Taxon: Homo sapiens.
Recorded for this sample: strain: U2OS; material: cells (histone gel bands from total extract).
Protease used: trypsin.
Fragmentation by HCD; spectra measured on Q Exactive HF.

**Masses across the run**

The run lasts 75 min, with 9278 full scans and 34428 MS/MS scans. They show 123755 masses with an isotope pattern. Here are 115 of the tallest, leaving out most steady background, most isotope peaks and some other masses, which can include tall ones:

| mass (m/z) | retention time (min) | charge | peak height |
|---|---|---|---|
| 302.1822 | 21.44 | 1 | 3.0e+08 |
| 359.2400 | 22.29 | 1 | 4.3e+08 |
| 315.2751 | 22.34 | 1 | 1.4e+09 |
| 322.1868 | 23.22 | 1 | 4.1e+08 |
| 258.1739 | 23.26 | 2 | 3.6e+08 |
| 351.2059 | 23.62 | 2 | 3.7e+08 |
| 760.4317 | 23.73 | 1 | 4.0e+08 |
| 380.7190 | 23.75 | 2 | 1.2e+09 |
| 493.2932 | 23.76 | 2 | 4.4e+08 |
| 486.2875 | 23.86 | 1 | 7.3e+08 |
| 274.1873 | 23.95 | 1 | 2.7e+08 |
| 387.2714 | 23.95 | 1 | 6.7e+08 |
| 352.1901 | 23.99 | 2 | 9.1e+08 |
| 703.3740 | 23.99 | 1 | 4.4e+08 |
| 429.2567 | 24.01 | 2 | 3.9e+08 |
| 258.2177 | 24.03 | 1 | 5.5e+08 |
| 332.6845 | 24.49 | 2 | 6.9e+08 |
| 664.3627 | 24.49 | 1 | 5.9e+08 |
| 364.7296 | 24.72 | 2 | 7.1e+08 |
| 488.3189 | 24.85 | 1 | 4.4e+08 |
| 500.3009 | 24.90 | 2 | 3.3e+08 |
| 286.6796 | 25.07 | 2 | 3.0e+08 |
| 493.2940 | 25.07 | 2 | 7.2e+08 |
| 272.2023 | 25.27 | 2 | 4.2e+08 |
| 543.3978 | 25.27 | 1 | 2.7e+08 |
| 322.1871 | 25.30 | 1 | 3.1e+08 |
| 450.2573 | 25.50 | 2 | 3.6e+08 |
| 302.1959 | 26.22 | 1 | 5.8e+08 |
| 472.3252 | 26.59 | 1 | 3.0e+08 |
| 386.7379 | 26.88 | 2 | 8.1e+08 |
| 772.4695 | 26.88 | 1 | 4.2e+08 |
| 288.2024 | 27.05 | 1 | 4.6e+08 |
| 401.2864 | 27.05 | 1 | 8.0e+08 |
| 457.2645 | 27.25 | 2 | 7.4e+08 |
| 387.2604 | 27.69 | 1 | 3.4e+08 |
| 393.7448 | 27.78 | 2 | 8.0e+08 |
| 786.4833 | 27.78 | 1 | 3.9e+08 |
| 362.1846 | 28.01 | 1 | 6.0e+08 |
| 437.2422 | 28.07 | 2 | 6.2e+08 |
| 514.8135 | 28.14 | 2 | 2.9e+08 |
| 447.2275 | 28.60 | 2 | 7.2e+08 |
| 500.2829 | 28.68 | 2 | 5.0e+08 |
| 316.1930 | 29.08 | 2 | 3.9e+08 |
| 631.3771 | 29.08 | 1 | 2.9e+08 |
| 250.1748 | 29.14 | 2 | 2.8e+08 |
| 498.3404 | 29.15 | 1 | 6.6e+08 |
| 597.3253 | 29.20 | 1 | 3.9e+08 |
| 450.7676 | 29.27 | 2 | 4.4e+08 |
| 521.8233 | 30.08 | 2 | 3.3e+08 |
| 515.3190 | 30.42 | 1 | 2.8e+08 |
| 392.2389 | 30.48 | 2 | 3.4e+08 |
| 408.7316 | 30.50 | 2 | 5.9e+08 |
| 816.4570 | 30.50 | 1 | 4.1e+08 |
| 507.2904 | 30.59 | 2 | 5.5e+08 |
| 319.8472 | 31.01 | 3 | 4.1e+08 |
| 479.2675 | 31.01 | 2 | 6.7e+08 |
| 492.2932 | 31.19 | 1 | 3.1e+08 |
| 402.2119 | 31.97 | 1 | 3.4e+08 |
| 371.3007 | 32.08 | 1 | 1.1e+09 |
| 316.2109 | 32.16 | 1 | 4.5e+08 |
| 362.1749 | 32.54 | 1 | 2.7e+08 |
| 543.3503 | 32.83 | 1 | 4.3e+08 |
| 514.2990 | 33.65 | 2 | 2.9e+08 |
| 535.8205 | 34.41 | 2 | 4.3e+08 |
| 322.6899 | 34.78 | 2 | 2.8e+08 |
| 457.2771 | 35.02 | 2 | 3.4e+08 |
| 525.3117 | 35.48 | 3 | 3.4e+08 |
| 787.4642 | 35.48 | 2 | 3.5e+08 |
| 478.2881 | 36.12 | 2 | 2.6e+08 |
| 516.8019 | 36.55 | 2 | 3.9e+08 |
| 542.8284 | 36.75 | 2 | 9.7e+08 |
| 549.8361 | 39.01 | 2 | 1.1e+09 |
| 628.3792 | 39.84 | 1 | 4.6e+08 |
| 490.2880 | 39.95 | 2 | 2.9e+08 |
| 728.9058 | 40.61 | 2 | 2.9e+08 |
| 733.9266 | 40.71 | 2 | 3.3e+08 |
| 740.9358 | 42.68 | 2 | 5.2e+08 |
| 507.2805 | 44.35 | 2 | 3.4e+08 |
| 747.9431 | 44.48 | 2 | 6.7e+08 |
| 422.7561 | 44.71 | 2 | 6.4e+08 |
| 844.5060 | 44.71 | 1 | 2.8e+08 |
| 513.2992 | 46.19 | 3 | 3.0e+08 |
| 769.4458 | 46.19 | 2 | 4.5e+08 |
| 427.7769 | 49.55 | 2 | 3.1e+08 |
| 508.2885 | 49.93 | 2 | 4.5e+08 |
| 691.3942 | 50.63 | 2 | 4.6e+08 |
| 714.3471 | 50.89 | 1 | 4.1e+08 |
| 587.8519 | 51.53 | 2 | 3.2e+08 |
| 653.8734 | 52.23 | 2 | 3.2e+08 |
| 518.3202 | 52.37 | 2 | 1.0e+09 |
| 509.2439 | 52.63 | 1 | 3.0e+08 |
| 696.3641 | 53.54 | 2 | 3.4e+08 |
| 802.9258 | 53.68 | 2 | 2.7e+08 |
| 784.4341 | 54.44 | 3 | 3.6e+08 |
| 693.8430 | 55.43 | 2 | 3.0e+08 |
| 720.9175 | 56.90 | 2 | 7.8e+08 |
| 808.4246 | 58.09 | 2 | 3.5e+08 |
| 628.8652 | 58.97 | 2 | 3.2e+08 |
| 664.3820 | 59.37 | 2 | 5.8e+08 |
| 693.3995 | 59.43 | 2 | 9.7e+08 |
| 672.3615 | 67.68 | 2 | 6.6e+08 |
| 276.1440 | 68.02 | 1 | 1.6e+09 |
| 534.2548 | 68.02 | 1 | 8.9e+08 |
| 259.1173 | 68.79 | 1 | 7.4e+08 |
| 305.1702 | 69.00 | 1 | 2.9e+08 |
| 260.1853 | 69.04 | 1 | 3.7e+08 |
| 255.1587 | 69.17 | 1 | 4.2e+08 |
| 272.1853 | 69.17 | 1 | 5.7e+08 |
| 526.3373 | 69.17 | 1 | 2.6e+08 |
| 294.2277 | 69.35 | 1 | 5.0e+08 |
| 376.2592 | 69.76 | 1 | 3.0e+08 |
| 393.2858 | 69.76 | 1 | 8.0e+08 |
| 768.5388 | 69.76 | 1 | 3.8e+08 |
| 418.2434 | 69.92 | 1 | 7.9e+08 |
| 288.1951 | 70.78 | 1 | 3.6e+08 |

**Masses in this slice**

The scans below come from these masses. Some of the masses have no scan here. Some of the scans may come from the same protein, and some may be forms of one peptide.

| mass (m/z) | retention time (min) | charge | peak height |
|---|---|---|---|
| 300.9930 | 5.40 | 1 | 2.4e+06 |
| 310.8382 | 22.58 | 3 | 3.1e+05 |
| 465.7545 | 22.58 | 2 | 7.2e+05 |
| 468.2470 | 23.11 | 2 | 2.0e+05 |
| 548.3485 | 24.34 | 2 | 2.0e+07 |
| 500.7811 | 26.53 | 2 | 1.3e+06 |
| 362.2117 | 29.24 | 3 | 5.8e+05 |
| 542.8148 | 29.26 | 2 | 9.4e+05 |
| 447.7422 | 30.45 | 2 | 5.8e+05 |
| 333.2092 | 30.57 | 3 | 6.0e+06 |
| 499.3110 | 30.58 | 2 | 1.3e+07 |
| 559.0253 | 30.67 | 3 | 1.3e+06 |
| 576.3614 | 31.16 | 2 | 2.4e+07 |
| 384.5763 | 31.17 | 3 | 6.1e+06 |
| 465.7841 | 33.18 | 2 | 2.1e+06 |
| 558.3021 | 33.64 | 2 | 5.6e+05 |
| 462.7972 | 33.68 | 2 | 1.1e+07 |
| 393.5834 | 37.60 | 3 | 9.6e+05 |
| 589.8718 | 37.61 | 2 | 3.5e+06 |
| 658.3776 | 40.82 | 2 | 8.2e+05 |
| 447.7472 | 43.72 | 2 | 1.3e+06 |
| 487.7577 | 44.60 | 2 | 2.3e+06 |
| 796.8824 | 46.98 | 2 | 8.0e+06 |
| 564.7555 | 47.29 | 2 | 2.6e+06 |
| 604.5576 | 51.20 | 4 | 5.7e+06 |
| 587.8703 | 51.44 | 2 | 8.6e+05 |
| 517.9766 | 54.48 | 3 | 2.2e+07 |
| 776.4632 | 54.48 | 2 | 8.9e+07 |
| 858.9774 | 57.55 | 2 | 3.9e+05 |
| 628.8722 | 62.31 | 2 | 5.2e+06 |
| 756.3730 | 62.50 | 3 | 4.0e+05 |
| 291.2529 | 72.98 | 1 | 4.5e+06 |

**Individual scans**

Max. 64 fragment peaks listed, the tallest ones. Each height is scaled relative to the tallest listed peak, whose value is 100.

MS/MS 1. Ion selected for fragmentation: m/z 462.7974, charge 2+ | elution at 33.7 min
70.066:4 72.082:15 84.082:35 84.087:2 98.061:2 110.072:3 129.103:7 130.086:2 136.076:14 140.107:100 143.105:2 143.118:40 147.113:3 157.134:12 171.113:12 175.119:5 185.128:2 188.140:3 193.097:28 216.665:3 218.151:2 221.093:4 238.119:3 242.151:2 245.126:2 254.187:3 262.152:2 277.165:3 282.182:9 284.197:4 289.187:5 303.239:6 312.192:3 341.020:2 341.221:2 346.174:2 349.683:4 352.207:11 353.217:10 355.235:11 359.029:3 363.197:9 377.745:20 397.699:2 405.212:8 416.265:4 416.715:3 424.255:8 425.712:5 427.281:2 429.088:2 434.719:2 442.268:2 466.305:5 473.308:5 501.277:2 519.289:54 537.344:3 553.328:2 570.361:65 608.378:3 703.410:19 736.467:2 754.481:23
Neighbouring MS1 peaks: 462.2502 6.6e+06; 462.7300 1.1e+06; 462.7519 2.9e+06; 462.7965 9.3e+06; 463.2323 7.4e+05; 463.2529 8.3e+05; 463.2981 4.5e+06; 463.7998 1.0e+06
Identified fragments:
70.07,P immonium
72.08,V immonium
84.08,K-NH3 immonium
129.10,y1-H2O
130.09,y1-NH3
143.12,a2
147.11,y1
171.11,b2
218.15,y2
289.19,y3
353.22,internal PK(prop)A
355.24,b3
377.75,y6^2
424.26,internal PK(prop)AA
427.28,y7^2
466.31,internal K(prop)PK(prop)
473.31,y4
537.34,internal K(prop)PK(prop)A
553.33,y5-NH3
570.36,y5
754.48,y6
Shortlist:
1. AVK(prop)PK(prop)AAK, probability 0.90
Protein: Histone H1.4 (H1-4, P10412) (or a close relative)

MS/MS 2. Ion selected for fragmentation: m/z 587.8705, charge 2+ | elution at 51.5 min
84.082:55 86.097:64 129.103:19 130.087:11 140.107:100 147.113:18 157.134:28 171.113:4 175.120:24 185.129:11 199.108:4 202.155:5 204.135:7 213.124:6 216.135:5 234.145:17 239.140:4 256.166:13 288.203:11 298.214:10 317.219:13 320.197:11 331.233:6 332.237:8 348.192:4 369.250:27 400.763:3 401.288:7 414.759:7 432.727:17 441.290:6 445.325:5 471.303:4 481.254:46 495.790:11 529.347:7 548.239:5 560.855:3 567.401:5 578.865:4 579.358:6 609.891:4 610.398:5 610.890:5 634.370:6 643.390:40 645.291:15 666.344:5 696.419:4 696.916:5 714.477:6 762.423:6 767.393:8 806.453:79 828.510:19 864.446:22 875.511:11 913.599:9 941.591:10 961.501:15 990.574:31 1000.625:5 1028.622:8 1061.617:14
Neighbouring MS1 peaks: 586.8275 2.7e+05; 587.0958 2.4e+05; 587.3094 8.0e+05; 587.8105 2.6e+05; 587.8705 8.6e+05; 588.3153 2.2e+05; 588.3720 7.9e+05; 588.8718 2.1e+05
Identified fragments:
84.08,K-NH3 immonium
86.10,L/I immonium
129.10,y1-H2O
130.09,y1-NH3
147.11,y1
216.14,y2-H2O
234.15,y2
414.76,b6^2
471.30,b7^2
567.40,b4
578.87,precursor-H2O^2
579.36,precursor-NH3^2
714.48,b5
828.51,b6
913.60,a7
941.59,b7
1028.62,b8
Shortlist:
1. IRK(prop)LFNLSK, probability 0.65
2. something else, probability 0.35
Protein: Small ribosomal subunit protein eS6 (RPS6, P62753), if the peptide is right

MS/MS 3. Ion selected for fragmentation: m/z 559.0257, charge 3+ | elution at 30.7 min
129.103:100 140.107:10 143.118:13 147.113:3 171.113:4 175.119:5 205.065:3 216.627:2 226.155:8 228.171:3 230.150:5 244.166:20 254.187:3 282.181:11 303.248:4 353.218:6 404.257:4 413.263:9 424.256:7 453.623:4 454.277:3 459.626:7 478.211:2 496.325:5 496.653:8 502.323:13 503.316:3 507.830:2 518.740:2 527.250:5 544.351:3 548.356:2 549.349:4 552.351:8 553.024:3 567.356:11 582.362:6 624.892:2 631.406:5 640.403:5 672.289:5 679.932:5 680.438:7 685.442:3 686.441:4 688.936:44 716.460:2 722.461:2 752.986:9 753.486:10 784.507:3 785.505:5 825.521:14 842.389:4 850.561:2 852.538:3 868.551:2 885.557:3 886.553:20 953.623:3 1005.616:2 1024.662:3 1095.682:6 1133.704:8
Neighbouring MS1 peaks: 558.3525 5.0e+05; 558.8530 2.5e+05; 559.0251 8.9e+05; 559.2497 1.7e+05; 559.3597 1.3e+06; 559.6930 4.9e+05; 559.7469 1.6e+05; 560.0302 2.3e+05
Relative to scan 1, the neutral mass is about 750.48 Da heavier. Recurring here: scan 1's b2 and y1. Moved by the same mass, divided by the ion's charge: scan 1's y6^2 to 752.99 (y13^2 here).
Identified fragments:
129.10,y1-H2O
143.12,a2
147.11,y1
171.11,b2
226.16,y2-H2O
244.17,y2
282.18,b3-NH3
353.22,b7-NH3^2
404.26,y7-H2O^2
413.26,y7^2
424.26,internal PK(prop)AA
459.63,y12^3
502.32,y13^3
544.35,y5
548.36,y10^2
552.35,internal PK(prop)AAK
553.02,precursor-H2O^3
582.36,internal PK(prop)TAK
631.41,y11-H2O^2
640.40,y11^2
679.93,y12-H2O^2
680.44,y12-H2O^2 M+1
688.94,y12^2
716.46,b13^2
722.46,b7
752.99,y13^2
753.49,y13^2 M+1
825.52,y7
850.56,b8
953.62,y8
1024.66,y9
1095.68,y10
Shortlist:
1. AVKPK(prop)AAKPK(prop)TAKPK, probability 0.70
2. AVKPK(prop)AAKPKTAK(prop)PK, probability 0.20
Protein: Histone H1.4 (H1-4, P10412)

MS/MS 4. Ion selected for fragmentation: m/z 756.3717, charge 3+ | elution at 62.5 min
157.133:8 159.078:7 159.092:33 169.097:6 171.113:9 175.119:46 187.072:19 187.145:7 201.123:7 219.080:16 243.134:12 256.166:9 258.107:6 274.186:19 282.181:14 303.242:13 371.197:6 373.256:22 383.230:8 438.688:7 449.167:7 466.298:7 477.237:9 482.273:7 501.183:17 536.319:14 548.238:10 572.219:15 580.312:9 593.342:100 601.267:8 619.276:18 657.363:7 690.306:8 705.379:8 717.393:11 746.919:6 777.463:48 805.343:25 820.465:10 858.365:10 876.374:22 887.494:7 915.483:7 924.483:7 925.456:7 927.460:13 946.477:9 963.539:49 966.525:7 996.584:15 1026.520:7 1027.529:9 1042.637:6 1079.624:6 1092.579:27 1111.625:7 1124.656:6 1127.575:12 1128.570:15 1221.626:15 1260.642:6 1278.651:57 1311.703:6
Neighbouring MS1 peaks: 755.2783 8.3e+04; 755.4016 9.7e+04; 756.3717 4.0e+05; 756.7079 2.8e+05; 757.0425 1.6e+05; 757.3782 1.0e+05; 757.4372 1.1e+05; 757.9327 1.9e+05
Identified fragments:
159.08,internal AD-CO
159.09,W immonium
171.11,internal VA
175.12,y1
187.07,internal AD
219.08,b2
258.11,internal AAD
274.19,y2
373.26,y3
449.17,b4
482.27,y7^2
536.32,y4
548.24,b5
593.34,y5
601.27,b6-H2O
619.28,b6
690.31,b7
777.46,y6
805.34,b8
858.37,b9-H2O
876.37,b9
925.46,b10-CH4SO
963.54,y7
1092.58,y8
1221.63,y9
1260.64,y10-H2O
1278.65,y10
Shortlist:
1. M(ox)ATEVAADALGEEWK(prop)GYVVR, probability 0.90
Protein: Small ribosomal subunit protein eS6 (RPS6, P62753)

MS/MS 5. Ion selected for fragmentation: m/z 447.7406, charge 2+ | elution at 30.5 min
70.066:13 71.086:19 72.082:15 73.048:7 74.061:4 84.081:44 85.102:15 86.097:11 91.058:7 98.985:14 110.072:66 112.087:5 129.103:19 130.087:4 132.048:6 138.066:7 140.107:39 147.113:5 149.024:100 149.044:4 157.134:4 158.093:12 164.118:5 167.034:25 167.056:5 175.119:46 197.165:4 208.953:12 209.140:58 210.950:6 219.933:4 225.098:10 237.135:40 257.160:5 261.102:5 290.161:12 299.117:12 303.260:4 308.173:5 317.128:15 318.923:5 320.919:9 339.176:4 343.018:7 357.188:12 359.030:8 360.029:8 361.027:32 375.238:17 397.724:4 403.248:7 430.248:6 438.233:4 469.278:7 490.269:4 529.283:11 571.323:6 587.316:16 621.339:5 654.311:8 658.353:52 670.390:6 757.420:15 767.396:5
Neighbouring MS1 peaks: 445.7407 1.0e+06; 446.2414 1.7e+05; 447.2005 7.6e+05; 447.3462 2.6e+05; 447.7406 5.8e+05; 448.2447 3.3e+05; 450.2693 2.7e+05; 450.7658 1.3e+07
Identified fragments:
70.07,P immonium
72.08,V immonium
86.10,L/I immonium
110.07,H immonium
112.09,R-NH3 immonium
158.09,y1-NH3
175.12,y1
209.14,a2
237.14,b2
290.16,b3-H2O
308.17,b3
375.24,y3
587.32,y5
658.35,y6
757.42,y7
Shortlist:
1. HVAPDSIR, probability 0.90
Protein: Nucleoside diphosphate kinase 6 (NME6, O75414)

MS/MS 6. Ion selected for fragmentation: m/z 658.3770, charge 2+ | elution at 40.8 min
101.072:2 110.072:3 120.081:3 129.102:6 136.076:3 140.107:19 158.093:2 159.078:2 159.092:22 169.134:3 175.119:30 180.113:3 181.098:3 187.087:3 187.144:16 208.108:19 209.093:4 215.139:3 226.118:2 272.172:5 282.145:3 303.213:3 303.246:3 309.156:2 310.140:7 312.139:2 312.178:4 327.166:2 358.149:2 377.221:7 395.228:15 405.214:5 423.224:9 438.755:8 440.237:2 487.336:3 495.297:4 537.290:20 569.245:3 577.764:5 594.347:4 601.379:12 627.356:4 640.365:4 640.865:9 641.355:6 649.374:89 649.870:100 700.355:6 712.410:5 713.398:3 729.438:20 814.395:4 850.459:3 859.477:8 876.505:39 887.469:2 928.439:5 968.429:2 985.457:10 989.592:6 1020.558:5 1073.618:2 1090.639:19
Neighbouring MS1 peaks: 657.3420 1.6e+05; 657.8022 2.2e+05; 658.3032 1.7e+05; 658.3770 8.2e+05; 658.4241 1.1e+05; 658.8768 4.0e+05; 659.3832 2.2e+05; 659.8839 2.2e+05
Identified fragments:
101.07,a1
120.08,F immonium
158.09,y1-NH3
175.12,y1
187.14,internal TI-CO
208.11,b2-H2O
209.09,b2-NH3
215.14,internal TI
226.12,b2
303.21,y2
309.16,b3-H2O
310.14,b3-NH3
327.17,b3
423.22,b4-NH3
438.76,y6^2
487.34,y3
495.30,y7^2
594.35,y9^2
601.38,y4
649.37,precursor-H2O^2
649.87,precursor-NH3^2
712.41,y5-NH3
729.44,y5
859.48,y6-NH3
876.51,y6
989.59,y7
1073.62,y8-NH3
1090.64,y8
Shortlist:
1. QPTIFQNK(prop)KR, probability 0.85
2. QPTIFQNKK(prop)R, probability 0.05
Protein: Small ribosomal subunit protein uS17 (RPS11, P62280)

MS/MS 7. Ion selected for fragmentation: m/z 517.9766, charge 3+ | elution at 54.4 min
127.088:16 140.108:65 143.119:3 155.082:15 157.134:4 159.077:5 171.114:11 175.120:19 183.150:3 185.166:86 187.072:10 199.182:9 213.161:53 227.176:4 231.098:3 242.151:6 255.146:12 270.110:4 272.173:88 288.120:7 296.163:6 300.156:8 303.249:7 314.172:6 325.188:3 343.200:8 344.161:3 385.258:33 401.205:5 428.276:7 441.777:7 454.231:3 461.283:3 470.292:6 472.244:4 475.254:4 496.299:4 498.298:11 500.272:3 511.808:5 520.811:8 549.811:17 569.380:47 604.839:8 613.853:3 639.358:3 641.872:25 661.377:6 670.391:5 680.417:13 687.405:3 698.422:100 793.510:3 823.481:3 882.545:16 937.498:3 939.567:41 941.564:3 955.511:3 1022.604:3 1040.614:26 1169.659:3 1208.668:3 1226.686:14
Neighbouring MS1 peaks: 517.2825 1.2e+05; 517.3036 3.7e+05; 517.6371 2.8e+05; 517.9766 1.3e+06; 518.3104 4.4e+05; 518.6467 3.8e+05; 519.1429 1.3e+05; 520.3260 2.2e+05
Identified fragments:
143.12,internal LG-CO
159.08,internal TG
171.11,internal LG
175.12,y1
185.17,a2
187.07,internal GE
199.18,internal LL-CO
213.16,b2
227.18,internal LL
231.10,internal ET
242.15,internal GK(prop)
255.15,y2-NH3
270.11,internal GET-H2O
272.17,y2
288.12,internal GET
296.16,internal K(prop)E-H2O
300.16,internal LGE
314.17,internal K(prop)E
325.19,internal TGK(prop)-H2O
343.20,internal TGK(prop)
385.26,y3
401.21,internal LGET
441.78,y6^2
461.28,y7-H2O^2
470.29,y7^2
472.24,internal ETGK(prop)
498.30,internal K(prop)EK(prop)
511.81,y8-H2O^2
520.81,y8^2
569.38,y4
604.84,y10-H2O^2
661.38,y11-H2O^2
670.39,y11^2
680.42,y5-H2O
698.42,y5
882.55,y6
939.57,y7
1022.60,y8-H2O
1040.61,y8
1169.66,y9
1208.67,y10-H2O
1226.69,y10
Shortlist:
1. VLLGETGK(prop)EK(prop)LPR, probability 0.90
Protein: Small ribosomal subunit protein uS17 (RPS11, P62280)

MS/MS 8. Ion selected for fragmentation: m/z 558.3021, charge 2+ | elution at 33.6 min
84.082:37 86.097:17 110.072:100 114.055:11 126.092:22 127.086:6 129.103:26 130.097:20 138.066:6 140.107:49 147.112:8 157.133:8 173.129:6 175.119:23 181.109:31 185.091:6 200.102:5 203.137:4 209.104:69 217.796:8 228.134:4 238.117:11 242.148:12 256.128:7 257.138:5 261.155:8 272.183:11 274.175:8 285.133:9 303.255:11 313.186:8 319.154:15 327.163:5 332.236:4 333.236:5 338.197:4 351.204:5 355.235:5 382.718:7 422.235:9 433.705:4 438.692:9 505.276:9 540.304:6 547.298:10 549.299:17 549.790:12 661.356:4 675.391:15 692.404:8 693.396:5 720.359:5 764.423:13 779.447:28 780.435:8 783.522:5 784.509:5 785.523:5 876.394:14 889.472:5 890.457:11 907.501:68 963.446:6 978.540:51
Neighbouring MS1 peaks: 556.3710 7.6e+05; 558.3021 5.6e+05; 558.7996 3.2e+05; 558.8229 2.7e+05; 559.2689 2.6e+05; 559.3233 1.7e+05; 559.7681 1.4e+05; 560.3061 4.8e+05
Identified fragments:
86.10,L/I immonium
110.07,H immonium
175.12,y1
181.11,a2
200.10,internal AQ
209.10,b2
319.15,b3-H2O
338.20,y5-NH3^2
549.30,precursor-H2O^2
549.79,precursor-NH3^2
675.39,y5-NH3
692.40,y5
779.45,y6
907.50,y7
978.54,y8
Shortlist:
1. HAQSGYLK(prop)R, probability 0.90
Protein: Syntaxin-16 (STX16, O14662)

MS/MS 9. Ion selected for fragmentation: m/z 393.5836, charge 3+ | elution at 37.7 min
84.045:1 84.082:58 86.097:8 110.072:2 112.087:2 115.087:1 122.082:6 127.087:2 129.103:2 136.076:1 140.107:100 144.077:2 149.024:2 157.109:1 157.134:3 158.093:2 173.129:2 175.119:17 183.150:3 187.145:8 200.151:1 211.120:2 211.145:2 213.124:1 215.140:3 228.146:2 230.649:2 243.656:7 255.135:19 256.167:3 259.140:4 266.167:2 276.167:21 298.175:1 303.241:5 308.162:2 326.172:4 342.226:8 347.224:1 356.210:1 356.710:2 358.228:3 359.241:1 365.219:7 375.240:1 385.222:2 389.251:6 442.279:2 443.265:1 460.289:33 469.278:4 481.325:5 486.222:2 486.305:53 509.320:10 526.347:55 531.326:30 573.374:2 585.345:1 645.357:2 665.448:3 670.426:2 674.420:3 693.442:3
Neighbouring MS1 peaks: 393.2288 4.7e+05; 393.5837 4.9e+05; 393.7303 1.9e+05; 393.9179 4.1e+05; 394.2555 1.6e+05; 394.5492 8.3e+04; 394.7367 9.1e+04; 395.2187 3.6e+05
Identified fragments:
86.10,L/I immonium
112.09,R-NH3 immonium
157.11,y1-H2O
158.09,y1-NH3
175.12,y1
200.15,a2
211.12,b2-NH3
228.15,b2
243.66,y4^2
259.14,y2-NH3
276.17,y2
347.22,b5^2
389.25,y3
469.28,y4-NH3
481.33,a4
486.31,y4
509.32,b4
665.45,a5
670.43,y5
693.44,b5
Shortlist:
1. RAPK(prop)K(prop)PLTR, probability 0.90
Protein: Lamina-associated polypeptide 2, isoforms beta/gamma (TMPO, P42167)

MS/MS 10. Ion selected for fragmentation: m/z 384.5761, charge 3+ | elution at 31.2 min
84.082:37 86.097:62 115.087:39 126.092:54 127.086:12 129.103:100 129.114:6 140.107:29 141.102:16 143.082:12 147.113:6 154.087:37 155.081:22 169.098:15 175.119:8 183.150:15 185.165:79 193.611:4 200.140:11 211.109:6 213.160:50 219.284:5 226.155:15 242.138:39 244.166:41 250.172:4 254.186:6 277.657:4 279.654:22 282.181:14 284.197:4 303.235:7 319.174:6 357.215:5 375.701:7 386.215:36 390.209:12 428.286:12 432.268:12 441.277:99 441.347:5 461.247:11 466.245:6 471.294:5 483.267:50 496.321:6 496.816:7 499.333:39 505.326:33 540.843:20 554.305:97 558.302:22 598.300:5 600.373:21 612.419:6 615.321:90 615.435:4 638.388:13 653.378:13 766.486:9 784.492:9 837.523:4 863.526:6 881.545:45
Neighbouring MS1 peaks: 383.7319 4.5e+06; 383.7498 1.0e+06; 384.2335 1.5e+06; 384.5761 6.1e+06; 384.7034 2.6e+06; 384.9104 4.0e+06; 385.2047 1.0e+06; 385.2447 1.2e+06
Identified fragments:
84.08,K-NH3 immonium
115.09,a2
127.09,b3-H2O^2
129.10,y1-H2O
143.08,b2
147.11,y1
226.16,y2-H2O
244.17,y2
357.22,internal K(prop)TA
428.29,y3
432.27,y7-H2O^2
441.28,y7^2
496.32,y8-H2O^2
496.82,y8-NH3^2
505.33,y8^2
540.84,y9^2
600.37,y5
638.39,internal PK(prop)TAK(prop)
766.49,y6-H2O
784.49,y6
863.53,y7-H2O
881.55,y7
Shortlist:
1. AAKPK(prop)TAK(prop)PK, probability 0.90
Protein: Histone H1.4 (H1-4, P10412)

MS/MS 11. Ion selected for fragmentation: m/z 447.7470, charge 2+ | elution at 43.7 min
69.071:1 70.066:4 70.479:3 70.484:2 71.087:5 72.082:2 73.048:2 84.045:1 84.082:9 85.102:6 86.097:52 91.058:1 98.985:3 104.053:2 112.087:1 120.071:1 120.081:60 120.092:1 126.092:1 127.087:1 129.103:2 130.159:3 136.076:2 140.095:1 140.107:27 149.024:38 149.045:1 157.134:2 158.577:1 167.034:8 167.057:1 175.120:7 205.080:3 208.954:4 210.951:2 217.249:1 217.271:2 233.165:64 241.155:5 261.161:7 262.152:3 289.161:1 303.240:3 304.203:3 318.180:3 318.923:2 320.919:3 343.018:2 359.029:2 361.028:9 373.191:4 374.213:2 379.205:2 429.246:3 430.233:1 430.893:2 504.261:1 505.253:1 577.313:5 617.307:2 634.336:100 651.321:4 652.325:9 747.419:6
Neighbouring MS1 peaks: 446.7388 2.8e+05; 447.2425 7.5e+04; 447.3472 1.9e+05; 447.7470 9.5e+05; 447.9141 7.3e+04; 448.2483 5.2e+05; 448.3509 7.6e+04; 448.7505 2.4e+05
Identified fragments:
86.10,L/I immonium
104.05,M immonium
112.09,R-NH3 immonium
120.08,F immonium
175.12,y1
233.17,a2
261.16,b2
262.15,y2
289.16,y4^2
318.18,b3
373.19,internal GMK(prop)
374.21,y6^2
429.25,y3-NH3
577.31,y4
617.31,y5-NH3
634.34,y5
747.42,y6
Shortlist:
1. FIGMK(prop)SR, probability 0.90
Protein: Argininosuccinate synthase (ASS1, P00966) (or a close relative)

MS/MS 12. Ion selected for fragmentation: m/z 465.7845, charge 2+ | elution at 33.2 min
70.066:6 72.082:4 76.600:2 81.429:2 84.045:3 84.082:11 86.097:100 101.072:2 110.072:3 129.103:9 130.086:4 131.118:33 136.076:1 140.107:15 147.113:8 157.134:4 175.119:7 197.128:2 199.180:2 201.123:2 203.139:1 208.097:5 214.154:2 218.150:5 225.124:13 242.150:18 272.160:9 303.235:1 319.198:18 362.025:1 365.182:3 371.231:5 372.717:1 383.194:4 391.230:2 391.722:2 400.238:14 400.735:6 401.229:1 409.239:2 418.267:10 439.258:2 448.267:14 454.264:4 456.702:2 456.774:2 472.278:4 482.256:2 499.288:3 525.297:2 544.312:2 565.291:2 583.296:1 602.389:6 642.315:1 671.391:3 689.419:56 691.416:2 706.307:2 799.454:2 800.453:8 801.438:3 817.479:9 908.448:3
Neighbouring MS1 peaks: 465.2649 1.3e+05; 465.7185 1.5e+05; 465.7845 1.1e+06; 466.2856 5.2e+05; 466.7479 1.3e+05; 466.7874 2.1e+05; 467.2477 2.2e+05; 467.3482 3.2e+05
Identified fragments:
72.08,V immonium
84.05,Q-NH3 immonium
84.08,K-NH3 immonium
86.10,L/I immonium
101.07,Q immonium
129.10,y1-H2O
130.09,y1-NH3
147.11,y1
201.12,y2-NH3
214.15,a2
218.15,y2
225.12,b2-NH3
242.15,b2
272.16,internal SK(prop)
319.20,y3
371.23,internal SK(prop)V
400.24,y7-H2O^2
400.74,y7-NH3^2
409.24,y7^2
418.27,y4
472.28,internal SK(prop)VT
499.29,internal QSK(prop)V
602.39,y5
689.42,y6
800.45,y7-NH3
817.48,y7
Shortlist:
1. LQSK(prop)VTAK, probability 0.90
Protein: Argininosuccinate synthase (ASS1, P00966)

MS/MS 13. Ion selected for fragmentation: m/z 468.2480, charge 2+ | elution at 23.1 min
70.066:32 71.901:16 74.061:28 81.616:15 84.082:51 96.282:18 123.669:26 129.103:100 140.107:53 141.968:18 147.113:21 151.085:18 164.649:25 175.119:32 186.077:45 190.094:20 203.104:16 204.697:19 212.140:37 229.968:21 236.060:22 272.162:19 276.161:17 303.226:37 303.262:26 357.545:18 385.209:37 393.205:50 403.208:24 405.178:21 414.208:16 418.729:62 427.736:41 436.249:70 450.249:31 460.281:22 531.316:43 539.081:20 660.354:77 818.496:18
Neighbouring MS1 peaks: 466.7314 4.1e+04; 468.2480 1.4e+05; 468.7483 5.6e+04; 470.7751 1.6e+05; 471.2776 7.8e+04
Identified fragments:
84.08,K-NH3 immonium
129.10,y1-H2O
147.11,y1
212.14,b2-CH4SO
276.16,y2
405.18,b3
436.25,precursor-CH4SO^2
460.28,y3
531.32,y4
660.35,y5
Shortlist:
1. M(ox)KEAK(prop)EK, probability 0.90
Protein: Small ribosomal subunit protein eS6 (RPS6, P62753)

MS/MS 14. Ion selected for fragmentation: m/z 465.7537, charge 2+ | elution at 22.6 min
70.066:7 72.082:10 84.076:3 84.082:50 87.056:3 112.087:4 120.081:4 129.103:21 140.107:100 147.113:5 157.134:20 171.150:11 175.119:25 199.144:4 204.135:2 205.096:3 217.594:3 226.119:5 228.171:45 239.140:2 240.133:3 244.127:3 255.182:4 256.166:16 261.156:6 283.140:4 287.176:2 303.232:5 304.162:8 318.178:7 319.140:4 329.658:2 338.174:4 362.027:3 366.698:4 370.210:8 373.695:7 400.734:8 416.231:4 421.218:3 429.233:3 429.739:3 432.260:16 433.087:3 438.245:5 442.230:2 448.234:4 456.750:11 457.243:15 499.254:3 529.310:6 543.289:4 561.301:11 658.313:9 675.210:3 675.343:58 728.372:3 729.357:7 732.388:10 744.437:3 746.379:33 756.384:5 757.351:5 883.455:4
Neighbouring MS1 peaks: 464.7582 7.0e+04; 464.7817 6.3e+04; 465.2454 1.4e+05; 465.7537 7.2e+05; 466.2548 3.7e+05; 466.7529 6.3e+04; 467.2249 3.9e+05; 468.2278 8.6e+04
Identified fragments:
84.08,K-NH3 immonium
87.06,N immonium
112.09,R-NH3 immonium
157.13,a1
175.12,y1
228.17,a2
239.14,b2-NH3
256.17,b2
304.16,y2
329.66,y5-NH3^2
338.17,y5^2
370.21,b3
373.70,y6^2
432.26,y3
456.75,precursor-H2O^2
457.24,precursor-NH3^2
499.25,b4
543.29,y4-H2O
561.30,y4
658.31,y5-NH3
675.34,y5
728.37,y6-H2O
729.36,y6-NH3
746.38,y6
756.38,b6
Shortlist:
1. K(prop)ANEKER, probability 0.85
2. something else, probability 0.15
Protein: Macrophage-capping protein (CAPG, P40121)

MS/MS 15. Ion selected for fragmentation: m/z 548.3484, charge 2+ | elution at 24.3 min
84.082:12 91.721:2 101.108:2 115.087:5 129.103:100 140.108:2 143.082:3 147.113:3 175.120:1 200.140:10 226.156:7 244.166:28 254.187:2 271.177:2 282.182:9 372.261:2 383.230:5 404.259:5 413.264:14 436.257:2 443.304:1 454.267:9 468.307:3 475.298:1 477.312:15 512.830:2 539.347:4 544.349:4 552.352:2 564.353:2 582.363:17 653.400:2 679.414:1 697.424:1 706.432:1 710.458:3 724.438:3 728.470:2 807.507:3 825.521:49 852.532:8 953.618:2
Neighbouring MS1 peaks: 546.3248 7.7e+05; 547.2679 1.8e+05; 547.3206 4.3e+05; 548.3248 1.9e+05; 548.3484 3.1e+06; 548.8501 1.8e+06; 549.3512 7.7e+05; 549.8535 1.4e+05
Compared with scan 10, this peptide measures about 56.02 Da lighter. Shared peaks include that scan's b2, y1 and y2. Shifted by that mass, divided by the ion's charge: scan 10's y3 to 372.26, y5 to 544.35, y6 to 728.47, y7 to 825.52, y7^2 to 413.26.
Identified fragments:
84.08,K-NH3 immonium
101.11,K immonium
115.09,a2
129.10,y1-H2O
143.08,b2
147.11,y1
200.14,internal AK
226.16,y2-H2O
244.17,y2
254.19,internal PK(prop)-CO
271.18,b3
282.18,internal PK(prop)
372.26,y3
383.23,internal PK(prop)T
404.26,y7-H2O^2
413.26,y7^2
454.27,internal PK(prop)TA
468.31,y8-H2O^2
475.30,b9^2
477.31,y8^2
512.83,y9^2
539.35,precursor-H2O^2
544.35,y5
552.35,b5
582.36,internal PK(prop)TAK
653.40,b6
679.41,internal PK(prop)TAKP
706.43,b7-H2O
710.46,y6-H2O
724.44,b7
728.47,y6
807.51,y7-H2O
825.52,y7
852.53,b8
953.62,y8
Shortlist:
1. AAKPK(prop)TAKPK, probability 0.90
Protein: Histone H1.4 (H1-4, P10412)

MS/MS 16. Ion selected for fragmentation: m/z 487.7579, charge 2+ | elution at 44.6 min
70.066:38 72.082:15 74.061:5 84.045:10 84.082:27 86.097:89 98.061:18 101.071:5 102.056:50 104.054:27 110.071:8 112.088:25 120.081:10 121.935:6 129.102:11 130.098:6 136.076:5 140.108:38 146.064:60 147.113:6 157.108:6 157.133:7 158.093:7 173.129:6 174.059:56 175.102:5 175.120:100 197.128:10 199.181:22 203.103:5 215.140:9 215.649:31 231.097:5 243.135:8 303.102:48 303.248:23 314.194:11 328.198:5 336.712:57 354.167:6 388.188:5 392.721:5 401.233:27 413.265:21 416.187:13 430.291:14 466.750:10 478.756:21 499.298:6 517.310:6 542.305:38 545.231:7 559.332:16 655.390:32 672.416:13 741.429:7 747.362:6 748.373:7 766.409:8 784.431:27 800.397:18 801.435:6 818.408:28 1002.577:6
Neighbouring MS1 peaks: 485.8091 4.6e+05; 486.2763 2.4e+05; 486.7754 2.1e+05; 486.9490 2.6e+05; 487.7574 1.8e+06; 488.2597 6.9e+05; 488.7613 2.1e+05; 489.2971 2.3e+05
Identified fragments:
72.08,V immonium
84.05,E-H2O immonium
86.10,L/I immonium
102.06,E immonium
104.05,M immonium
112.09,R-NH3 immonium
146.06,a1
157.11,y1-H2O
158.09,y1-NH3
174.06,b1
175.12,y1
215.14,internal EL-CO
243.14,internal EL
303.10,b2
314.19,y2-NH3
328.20,y5-NH3^2
336.71,y5^2
388.19,a3
392.72,y6-NH3^2
401.23,y6^2
413.27,y3-NH3
416.19,b3
430.29,y3
478.76,precursor-H2O^2
542.31,y4-NH3
545.23,b4
559.33,y4
655.39,y5-NH3
672.42,y5
784.43,y6-NH3
800.40,b6
Shortlist:
1. (ac)-MELEVRR, probability 0.99
Protein: Aldehyde dehydrogenase family 3 member A2 (ALDH3A2, P51648)

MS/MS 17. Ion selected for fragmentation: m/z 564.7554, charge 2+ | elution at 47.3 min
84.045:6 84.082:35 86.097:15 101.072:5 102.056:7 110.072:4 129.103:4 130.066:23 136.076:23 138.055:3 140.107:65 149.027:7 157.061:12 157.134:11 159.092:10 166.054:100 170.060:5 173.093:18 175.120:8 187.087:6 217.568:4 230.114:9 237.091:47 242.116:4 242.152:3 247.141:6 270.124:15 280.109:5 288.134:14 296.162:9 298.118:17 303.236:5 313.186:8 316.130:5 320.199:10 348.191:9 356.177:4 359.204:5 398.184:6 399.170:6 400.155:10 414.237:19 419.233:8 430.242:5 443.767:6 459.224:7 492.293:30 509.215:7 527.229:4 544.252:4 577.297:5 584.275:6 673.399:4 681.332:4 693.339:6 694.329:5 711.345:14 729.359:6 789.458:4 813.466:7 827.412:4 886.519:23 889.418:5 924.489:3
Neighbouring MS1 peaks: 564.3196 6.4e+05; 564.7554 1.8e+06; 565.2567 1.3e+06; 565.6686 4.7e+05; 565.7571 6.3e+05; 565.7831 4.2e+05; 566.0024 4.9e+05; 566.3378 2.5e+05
Identified fragments:
84.05,E-H2O immonium
101.07,Q immonium
102.06,a1
136.08,Y immonium
159.09,W immonium
166.05,y1
173.09,y2-CH4SO
237.09,y2
288.13,a2
298.12,b2-H2O
316.13,b2
356.18,b5-H2O^2
399.17,b3-H2O
400.16,y3
414.24,internal TQK(prop)
419.23,internal K(prop)YA
527.23,b4-H2O
577.30,internal TQK(prop)Y
584.28,y4
711.35,b5-H2O
729.36,b5
Shortlist:
1. EWTQK(prop)YAM(ox), probability 0.90
Protein: Ubiquitin-conjugating enzyme E2 D3 (UBE2D3, P61077) (or a close relative)

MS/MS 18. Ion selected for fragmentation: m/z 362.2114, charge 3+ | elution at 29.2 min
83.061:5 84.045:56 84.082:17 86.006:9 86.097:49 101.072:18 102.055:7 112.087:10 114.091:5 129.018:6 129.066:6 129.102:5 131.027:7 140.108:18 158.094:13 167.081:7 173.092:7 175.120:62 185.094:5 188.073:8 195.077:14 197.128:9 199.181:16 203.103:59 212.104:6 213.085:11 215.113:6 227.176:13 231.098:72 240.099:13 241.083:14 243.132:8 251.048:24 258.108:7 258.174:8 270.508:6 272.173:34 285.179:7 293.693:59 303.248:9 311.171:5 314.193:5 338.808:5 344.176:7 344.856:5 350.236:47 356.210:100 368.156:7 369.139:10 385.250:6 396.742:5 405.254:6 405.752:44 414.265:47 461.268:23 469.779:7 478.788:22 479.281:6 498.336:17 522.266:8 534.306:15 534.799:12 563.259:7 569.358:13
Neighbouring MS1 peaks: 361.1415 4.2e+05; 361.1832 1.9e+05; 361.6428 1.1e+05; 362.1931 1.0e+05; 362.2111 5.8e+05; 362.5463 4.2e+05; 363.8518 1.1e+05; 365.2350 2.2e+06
Identified fragments:
84.05,E-H2O immonium
86.10,L/I immonium
101.07,a1
102.06,E immonium
112.09,R-NH3 immonium
158.09,y1-NH3
175.12,y1
240.10,b2-H2O
241.08,b2-NH3
258.11,b2
258.17,y3^2
285.18,y4-NH3^2
293.69,y4^2
314.19,y2-NH3
350.24,y5^2
356.21,precursor-H2O^3
368.16,b3-H2O
369.14,b3-NH3
405.75,y6-NH3^2
414.27,y6^2
469.78,y7-H2O^2
478.79,y7^2
569.36,y4-NH3
Shortlist:
1. QEQIAK(prop)RR, probability 0.90
Protein: Small ribosomal subunit protein eS6 (RPS6, P62753)

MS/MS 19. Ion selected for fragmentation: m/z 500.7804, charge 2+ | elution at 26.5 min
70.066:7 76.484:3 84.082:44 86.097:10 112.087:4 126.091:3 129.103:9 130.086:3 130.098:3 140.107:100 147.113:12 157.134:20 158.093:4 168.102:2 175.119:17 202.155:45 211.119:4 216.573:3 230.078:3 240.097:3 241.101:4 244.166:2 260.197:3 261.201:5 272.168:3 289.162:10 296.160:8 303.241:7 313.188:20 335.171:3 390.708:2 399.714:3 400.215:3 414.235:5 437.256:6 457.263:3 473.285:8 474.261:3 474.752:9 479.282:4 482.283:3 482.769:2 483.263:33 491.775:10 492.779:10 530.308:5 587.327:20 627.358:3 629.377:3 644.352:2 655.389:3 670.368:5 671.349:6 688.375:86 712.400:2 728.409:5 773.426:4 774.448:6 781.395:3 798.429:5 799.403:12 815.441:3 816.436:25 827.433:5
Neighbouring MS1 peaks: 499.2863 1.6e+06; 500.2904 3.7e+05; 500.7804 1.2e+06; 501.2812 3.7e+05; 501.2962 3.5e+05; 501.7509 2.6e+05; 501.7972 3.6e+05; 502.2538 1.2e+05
Identified fragments:
112.09,R-NH3 immonium
157.13,a1
158.09,y1-NH3
175.12,y1
289.16,y2
296.16,b2-NH3
313.19,b2
399.71,y6-H2O^2
414.24,b3
473.29,y3
491.78,precursor-H2O^2
587.33,y4
670.37,y5-H2O
671.35,y5-NH3
688.38,y5
712.40,b5
798.43,y6-H2O
799.40,y6-NH3
816.44,y6
Shortlist:
1. K(prop)QTNK(prop)NR, probability 0.90
Protein: Malectin (MLEC, Q14165)

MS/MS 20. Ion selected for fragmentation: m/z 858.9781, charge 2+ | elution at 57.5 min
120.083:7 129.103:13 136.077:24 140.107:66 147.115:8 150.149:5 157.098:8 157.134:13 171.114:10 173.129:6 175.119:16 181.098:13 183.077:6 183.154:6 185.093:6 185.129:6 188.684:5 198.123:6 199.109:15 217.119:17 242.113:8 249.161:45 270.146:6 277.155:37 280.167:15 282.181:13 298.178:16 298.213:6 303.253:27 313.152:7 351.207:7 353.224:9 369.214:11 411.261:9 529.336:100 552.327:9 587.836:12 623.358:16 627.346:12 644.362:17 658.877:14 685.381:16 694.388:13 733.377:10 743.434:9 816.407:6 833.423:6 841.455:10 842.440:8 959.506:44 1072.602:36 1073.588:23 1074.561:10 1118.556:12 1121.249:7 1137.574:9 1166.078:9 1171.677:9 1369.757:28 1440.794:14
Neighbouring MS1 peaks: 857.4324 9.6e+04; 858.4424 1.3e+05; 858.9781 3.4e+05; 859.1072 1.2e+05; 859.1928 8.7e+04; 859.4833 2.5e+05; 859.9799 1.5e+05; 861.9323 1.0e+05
Identified fragments:
129.10,y1-H2O
136.08,Y immonium
147.12,y1
157.13,internal IA-CO
171.11,internal PT-CO
181.10,internal PT-H2O
185.13,internal IA
199.11,internal PT
249.16,a2
270.15,internal APT
277.16,b2
280.17,internal PTV-H2O
282.18,internal PK(prop)
298.18,internal PTV
369.21,internal APTV
411.26,internal PTVL
529.34,y4
627.35,b6-H2O
644.36,y5
685.38,y12^2
743.43,y6
959.51,y8
1072.60,y9
1073.59,b10
1369.76,y12
1440.79,y13
Shortlist:
1. YIAPTVLTDVDPK(prop)TK, probability 0.90
Protein: Aldehyde dehydrogenase family 3 member A2 (ALDH3A2, P51648)

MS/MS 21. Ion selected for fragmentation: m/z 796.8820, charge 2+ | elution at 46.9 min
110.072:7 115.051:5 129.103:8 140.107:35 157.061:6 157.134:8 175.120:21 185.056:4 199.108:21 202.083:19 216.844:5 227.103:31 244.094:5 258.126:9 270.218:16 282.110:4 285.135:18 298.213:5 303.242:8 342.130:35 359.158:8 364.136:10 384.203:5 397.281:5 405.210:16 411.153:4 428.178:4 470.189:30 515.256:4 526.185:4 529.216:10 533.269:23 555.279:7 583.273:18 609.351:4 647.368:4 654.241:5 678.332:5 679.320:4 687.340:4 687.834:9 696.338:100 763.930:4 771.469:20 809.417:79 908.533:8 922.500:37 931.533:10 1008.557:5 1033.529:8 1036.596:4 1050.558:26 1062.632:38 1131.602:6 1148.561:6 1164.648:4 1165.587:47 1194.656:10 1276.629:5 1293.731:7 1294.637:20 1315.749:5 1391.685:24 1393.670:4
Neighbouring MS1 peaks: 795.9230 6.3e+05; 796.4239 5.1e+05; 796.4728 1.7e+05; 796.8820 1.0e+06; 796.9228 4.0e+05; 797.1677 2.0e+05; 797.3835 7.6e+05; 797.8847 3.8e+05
Identified fragments:
175.12,y1
185.06,b2-NH3
199.11,internal PE-CO
202.08,b2
227.10,internal PE
244.09,internal DQ
282.11,b3-NH3
342.13,internal PED
359.16,internal QTE
405.21,y3
411.15,b4-NH3
428.18,b4
470.19,internal PEDQ
515.26,y4-H2O
526.19,b5-NH3
533.27,y4
583.27,internal PEDQI
654.24,b6-NH3
687.34,y11-H2O^2
687.83,y11-NH3^2
696.34,y5
809.42,y6
922.50,y7
1033.53,y8-NH3
1050.56,y8
1148.56,y9-NH3
1165.59,y9
1276.63,y10-H2O
1294.64,y10
1391.69,y11
Shortlist:
1. SNPEDQILYQTER, probability 0.99
Protein: Malectin (MLEC, Q14165)

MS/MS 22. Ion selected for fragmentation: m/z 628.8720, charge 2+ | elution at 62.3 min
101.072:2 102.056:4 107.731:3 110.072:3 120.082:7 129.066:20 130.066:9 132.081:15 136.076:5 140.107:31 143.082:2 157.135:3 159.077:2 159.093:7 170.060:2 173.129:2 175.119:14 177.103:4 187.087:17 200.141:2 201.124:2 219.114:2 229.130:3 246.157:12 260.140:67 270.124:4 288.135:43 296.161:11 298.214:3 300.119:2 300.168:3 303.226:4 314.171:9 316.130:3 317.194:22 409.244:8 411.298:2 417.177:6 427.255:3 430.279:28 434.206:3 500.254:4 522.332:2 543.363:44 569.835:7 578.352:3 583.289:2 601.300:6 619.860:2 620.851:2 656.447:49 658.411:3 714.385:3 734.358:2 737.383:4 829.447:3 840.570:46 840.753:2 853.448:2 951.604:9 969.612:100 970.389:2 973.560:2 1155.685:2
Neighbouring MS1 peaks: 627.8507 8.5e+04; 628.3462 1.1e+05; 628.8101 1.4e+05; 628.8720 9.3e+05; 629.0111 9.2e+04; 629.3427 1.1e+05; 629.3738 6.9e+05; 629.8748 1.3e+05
Identified fragments:
102.06,E immonium
143.08,internal AA
159.09,W immonium
175.12,y1
229.13,y2-NH3
246.16,y2
260.14,a2
270.12,b2-H2O
288.14,b2
296.16,internal EK(prop)-H2O
298.21,internal K(prop)L
300.17,y3-NH3
314.17,internal EK(prop)
316.13,internal WE
317.19,y3
409.24,internal EK(prop)L-H2O
411.30,internal K(prop)LL
417.18,b3
427.26,internal EK(prop)L
430.28,y4
500.25,internal WEK(prop)
543.36,y5
569.84,y9-NH3^2
578.35,y9^2
583.29,b4-H2O
601.30,b4
656.45,y6
714.39,b5
840.57,y7
951.60,y8-H2O
969.61,y8
1155.69,y9
Shortlist:
1. TWEK(prop)LLLAAR, probability 0.90
Protein: Small ribosomal subunit protein uS2 (RPSA, P08865) (or a close relative)

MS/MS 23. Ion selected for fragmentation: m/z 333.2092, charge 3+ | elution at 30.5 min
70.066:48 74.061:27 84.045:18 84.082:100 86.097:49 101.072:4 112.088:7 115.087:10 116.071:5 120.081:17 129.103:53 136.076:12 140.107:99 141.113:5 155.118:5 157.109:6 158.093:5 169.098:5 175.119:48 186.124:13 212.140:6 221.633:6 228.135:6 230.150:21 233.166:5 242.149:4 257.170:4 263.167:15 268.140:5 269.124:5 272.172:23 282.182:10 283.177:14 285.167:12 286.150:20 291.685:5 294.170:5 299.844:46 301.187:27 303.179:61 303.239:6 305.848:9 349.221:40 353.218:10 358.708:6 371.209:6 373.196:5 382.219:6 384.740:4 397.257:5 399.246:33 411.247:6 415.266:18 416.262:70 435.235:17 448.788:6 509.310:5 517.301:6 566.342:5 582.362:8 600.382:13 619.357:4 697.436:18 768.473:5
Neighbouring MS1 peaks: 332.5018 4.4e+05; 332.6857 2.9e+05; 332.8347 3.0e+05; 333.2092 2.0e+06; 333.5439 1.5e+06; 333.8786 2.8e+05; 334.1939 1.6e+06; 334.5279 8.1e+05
Identified fragments:
70.07,P immonium
74.06,a1
84.05,Q-NH3 immonium
84.08,K-NH3 immonium
86.10,L/I immonium
101.07,Q immonium
112.09,R-NH3 immonium
157.11,y1-H2O
158.09,y1-NH3
169.10,internal AP
175.12,y1
212.14,b2-H2O
230.15,b2
242.15,internal IQ
282.18,internal PK(prop)
283.18,b3-H2O
285.17,y2-H2O
286.15,y2-NH3
291.69,b5^2
301.19,b3
303.18,y2
349.22,y5^2
353.22,internal APK(prop)
384.74,y6^2
416.26,y3
448.79,y7^2
582.36,b5
600.38,y4
697.44,y5
768.47,y6
Shortlist:
1. TKAPK(prop)IQR, probability 0.90
Protein: Small ribosomal subunit protein eS6 (RPS6, P62753)

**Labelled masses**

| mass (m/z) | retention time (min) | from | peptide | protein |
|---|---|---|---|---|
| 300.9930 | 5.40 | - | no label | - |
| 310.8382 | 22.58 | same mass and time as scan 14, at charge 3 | K(prop)ANEKER | CAPG |
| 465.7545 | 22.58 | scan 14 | K(prop)ANEKER | CAPG |
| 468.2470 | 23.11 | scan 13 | M(ox)KEAK(prop)EK | RPS6 |
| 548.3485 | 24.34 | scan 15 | AAKPK(prop)TAKPK | H1-4 |
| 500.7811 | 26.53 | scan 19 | K(prop)QTNK(prop)NR | MLEC |
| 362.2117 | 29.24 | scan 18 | QEQIAK(prop)RR | RPS6 |
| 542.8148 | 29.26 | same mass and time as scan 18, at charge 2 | QEQIAK(prop)RR | RPS6 |
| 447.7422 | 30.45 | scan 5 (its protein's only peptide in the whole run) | HVAPDSIR | NME6 (rests on one peptide) |
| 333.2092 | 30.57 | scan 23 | TKAPK(prop)IQR | RPS6 |
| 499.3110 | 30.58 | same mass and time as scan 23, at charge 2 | TKAPK(prop)IQR | RPS6 |
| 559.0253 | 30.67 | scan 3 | AVKPK(prop)AAKPK(prop)TAKPK (site uncertain) | H1-4 |
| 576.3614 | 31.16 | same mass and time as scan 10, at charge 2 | AAKPK(prop)TAK(prop)PK | H1-4 |
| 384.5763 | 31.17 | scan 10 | AAKPK(prop)TAK(prop)PK | H1-4 |
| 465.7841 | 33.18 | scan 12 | LQSK(prop)VTAK | ASS1 |
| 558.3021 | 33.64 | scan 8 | HAQSGYLK(prop)R | STX16 |
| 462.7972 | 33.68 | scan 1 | AVK(prop)PK(prop)AAK | H1-4 (or a close relative) |
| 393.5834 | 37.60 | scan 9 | RAPK(prop)K(prop)PLTR | TMPO |
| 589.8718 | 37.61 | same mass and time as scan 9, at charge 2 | RAPK(prop)K(prop)PLTR | TMPO |
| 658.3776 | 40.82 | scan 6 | QPTIFQNK(prop)KR (site uncertain) | RPS11 |
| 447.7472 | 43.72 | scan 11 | FIGMK(prop)SR | ASS1 (or a close relative) |
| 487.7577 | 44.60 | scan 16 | (ac)-MELEVRR | ALDH3A2 |
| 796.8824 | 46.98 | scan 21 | SNPEDQILYQTER | MLEC |
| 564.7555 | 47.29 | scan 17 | EWTQK(prop)YAM(ox) | UBE2D3 (or a close relative) |
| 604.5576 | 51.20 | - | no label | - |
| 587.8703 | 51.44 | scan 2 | IRK(prop)LFNLSK (uncertain) | RPS6, if the peptide is right |
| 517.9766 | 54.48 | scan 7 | VLLGETGK(prop)EK(prop)LPR | RPS11 |
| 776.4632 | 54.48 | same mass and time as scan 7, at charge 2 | VLLGETGK(prop)EK(prop)LPR | RPS11 |
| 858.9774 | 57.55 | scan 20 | YIAPTVLTDVDPK(prop)TK | ALDH3A2 |
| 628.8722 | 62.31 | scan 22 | TWEK(prop)LLLAAR | RPSA (or a close relative) |
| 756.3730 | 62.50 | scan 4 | M(ox)ATEVAADALGEEWK(prop)GYVVR | RPS6 |
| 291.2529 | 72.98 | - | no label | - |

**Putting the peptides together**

- Scans 1, 3, 10 and 15: 3 peptides of Histone H1.4 (H1-4, P10412). These scans cover residues 193-207 of its 219 residues. 1 of the peptides could also come from a close relative.
- Scans 4, 13, 18 and 23: 4 peptides of Small ribosomal subunit protein eS6 (RPS6, P62753). These scans cover residues 32-51, 171-178, 217-223 and 225-232 of its 249 residues. Scan 2 may belong here too.
- Scans 6 and 7: 2 peptides of Small ribosomal subunit protein uS17 (RPS11, P62280). These scans cover residues 13-35 of its 158 residues.
- Scans 11 and 12: 2 peptides of Argininosuccinate synthase (ASS1, P00966). These scans cover residues 273-279 and 405-412 of its 412 residues. 1 of the peptides could also come from a close relative.
- Scans 16 and 20: 2 peptides of Aldehyde dehydrogenase family 3 member A2 (ALDH3A2, P51648). These scans cover residues 1-7 and 312-326 of its 485 residues.
- Scans 19 and 21: 2 peptides of Malectin (MLEC, Q14165). These scans cover residues 91-103 and 247-253 of its 292 residues.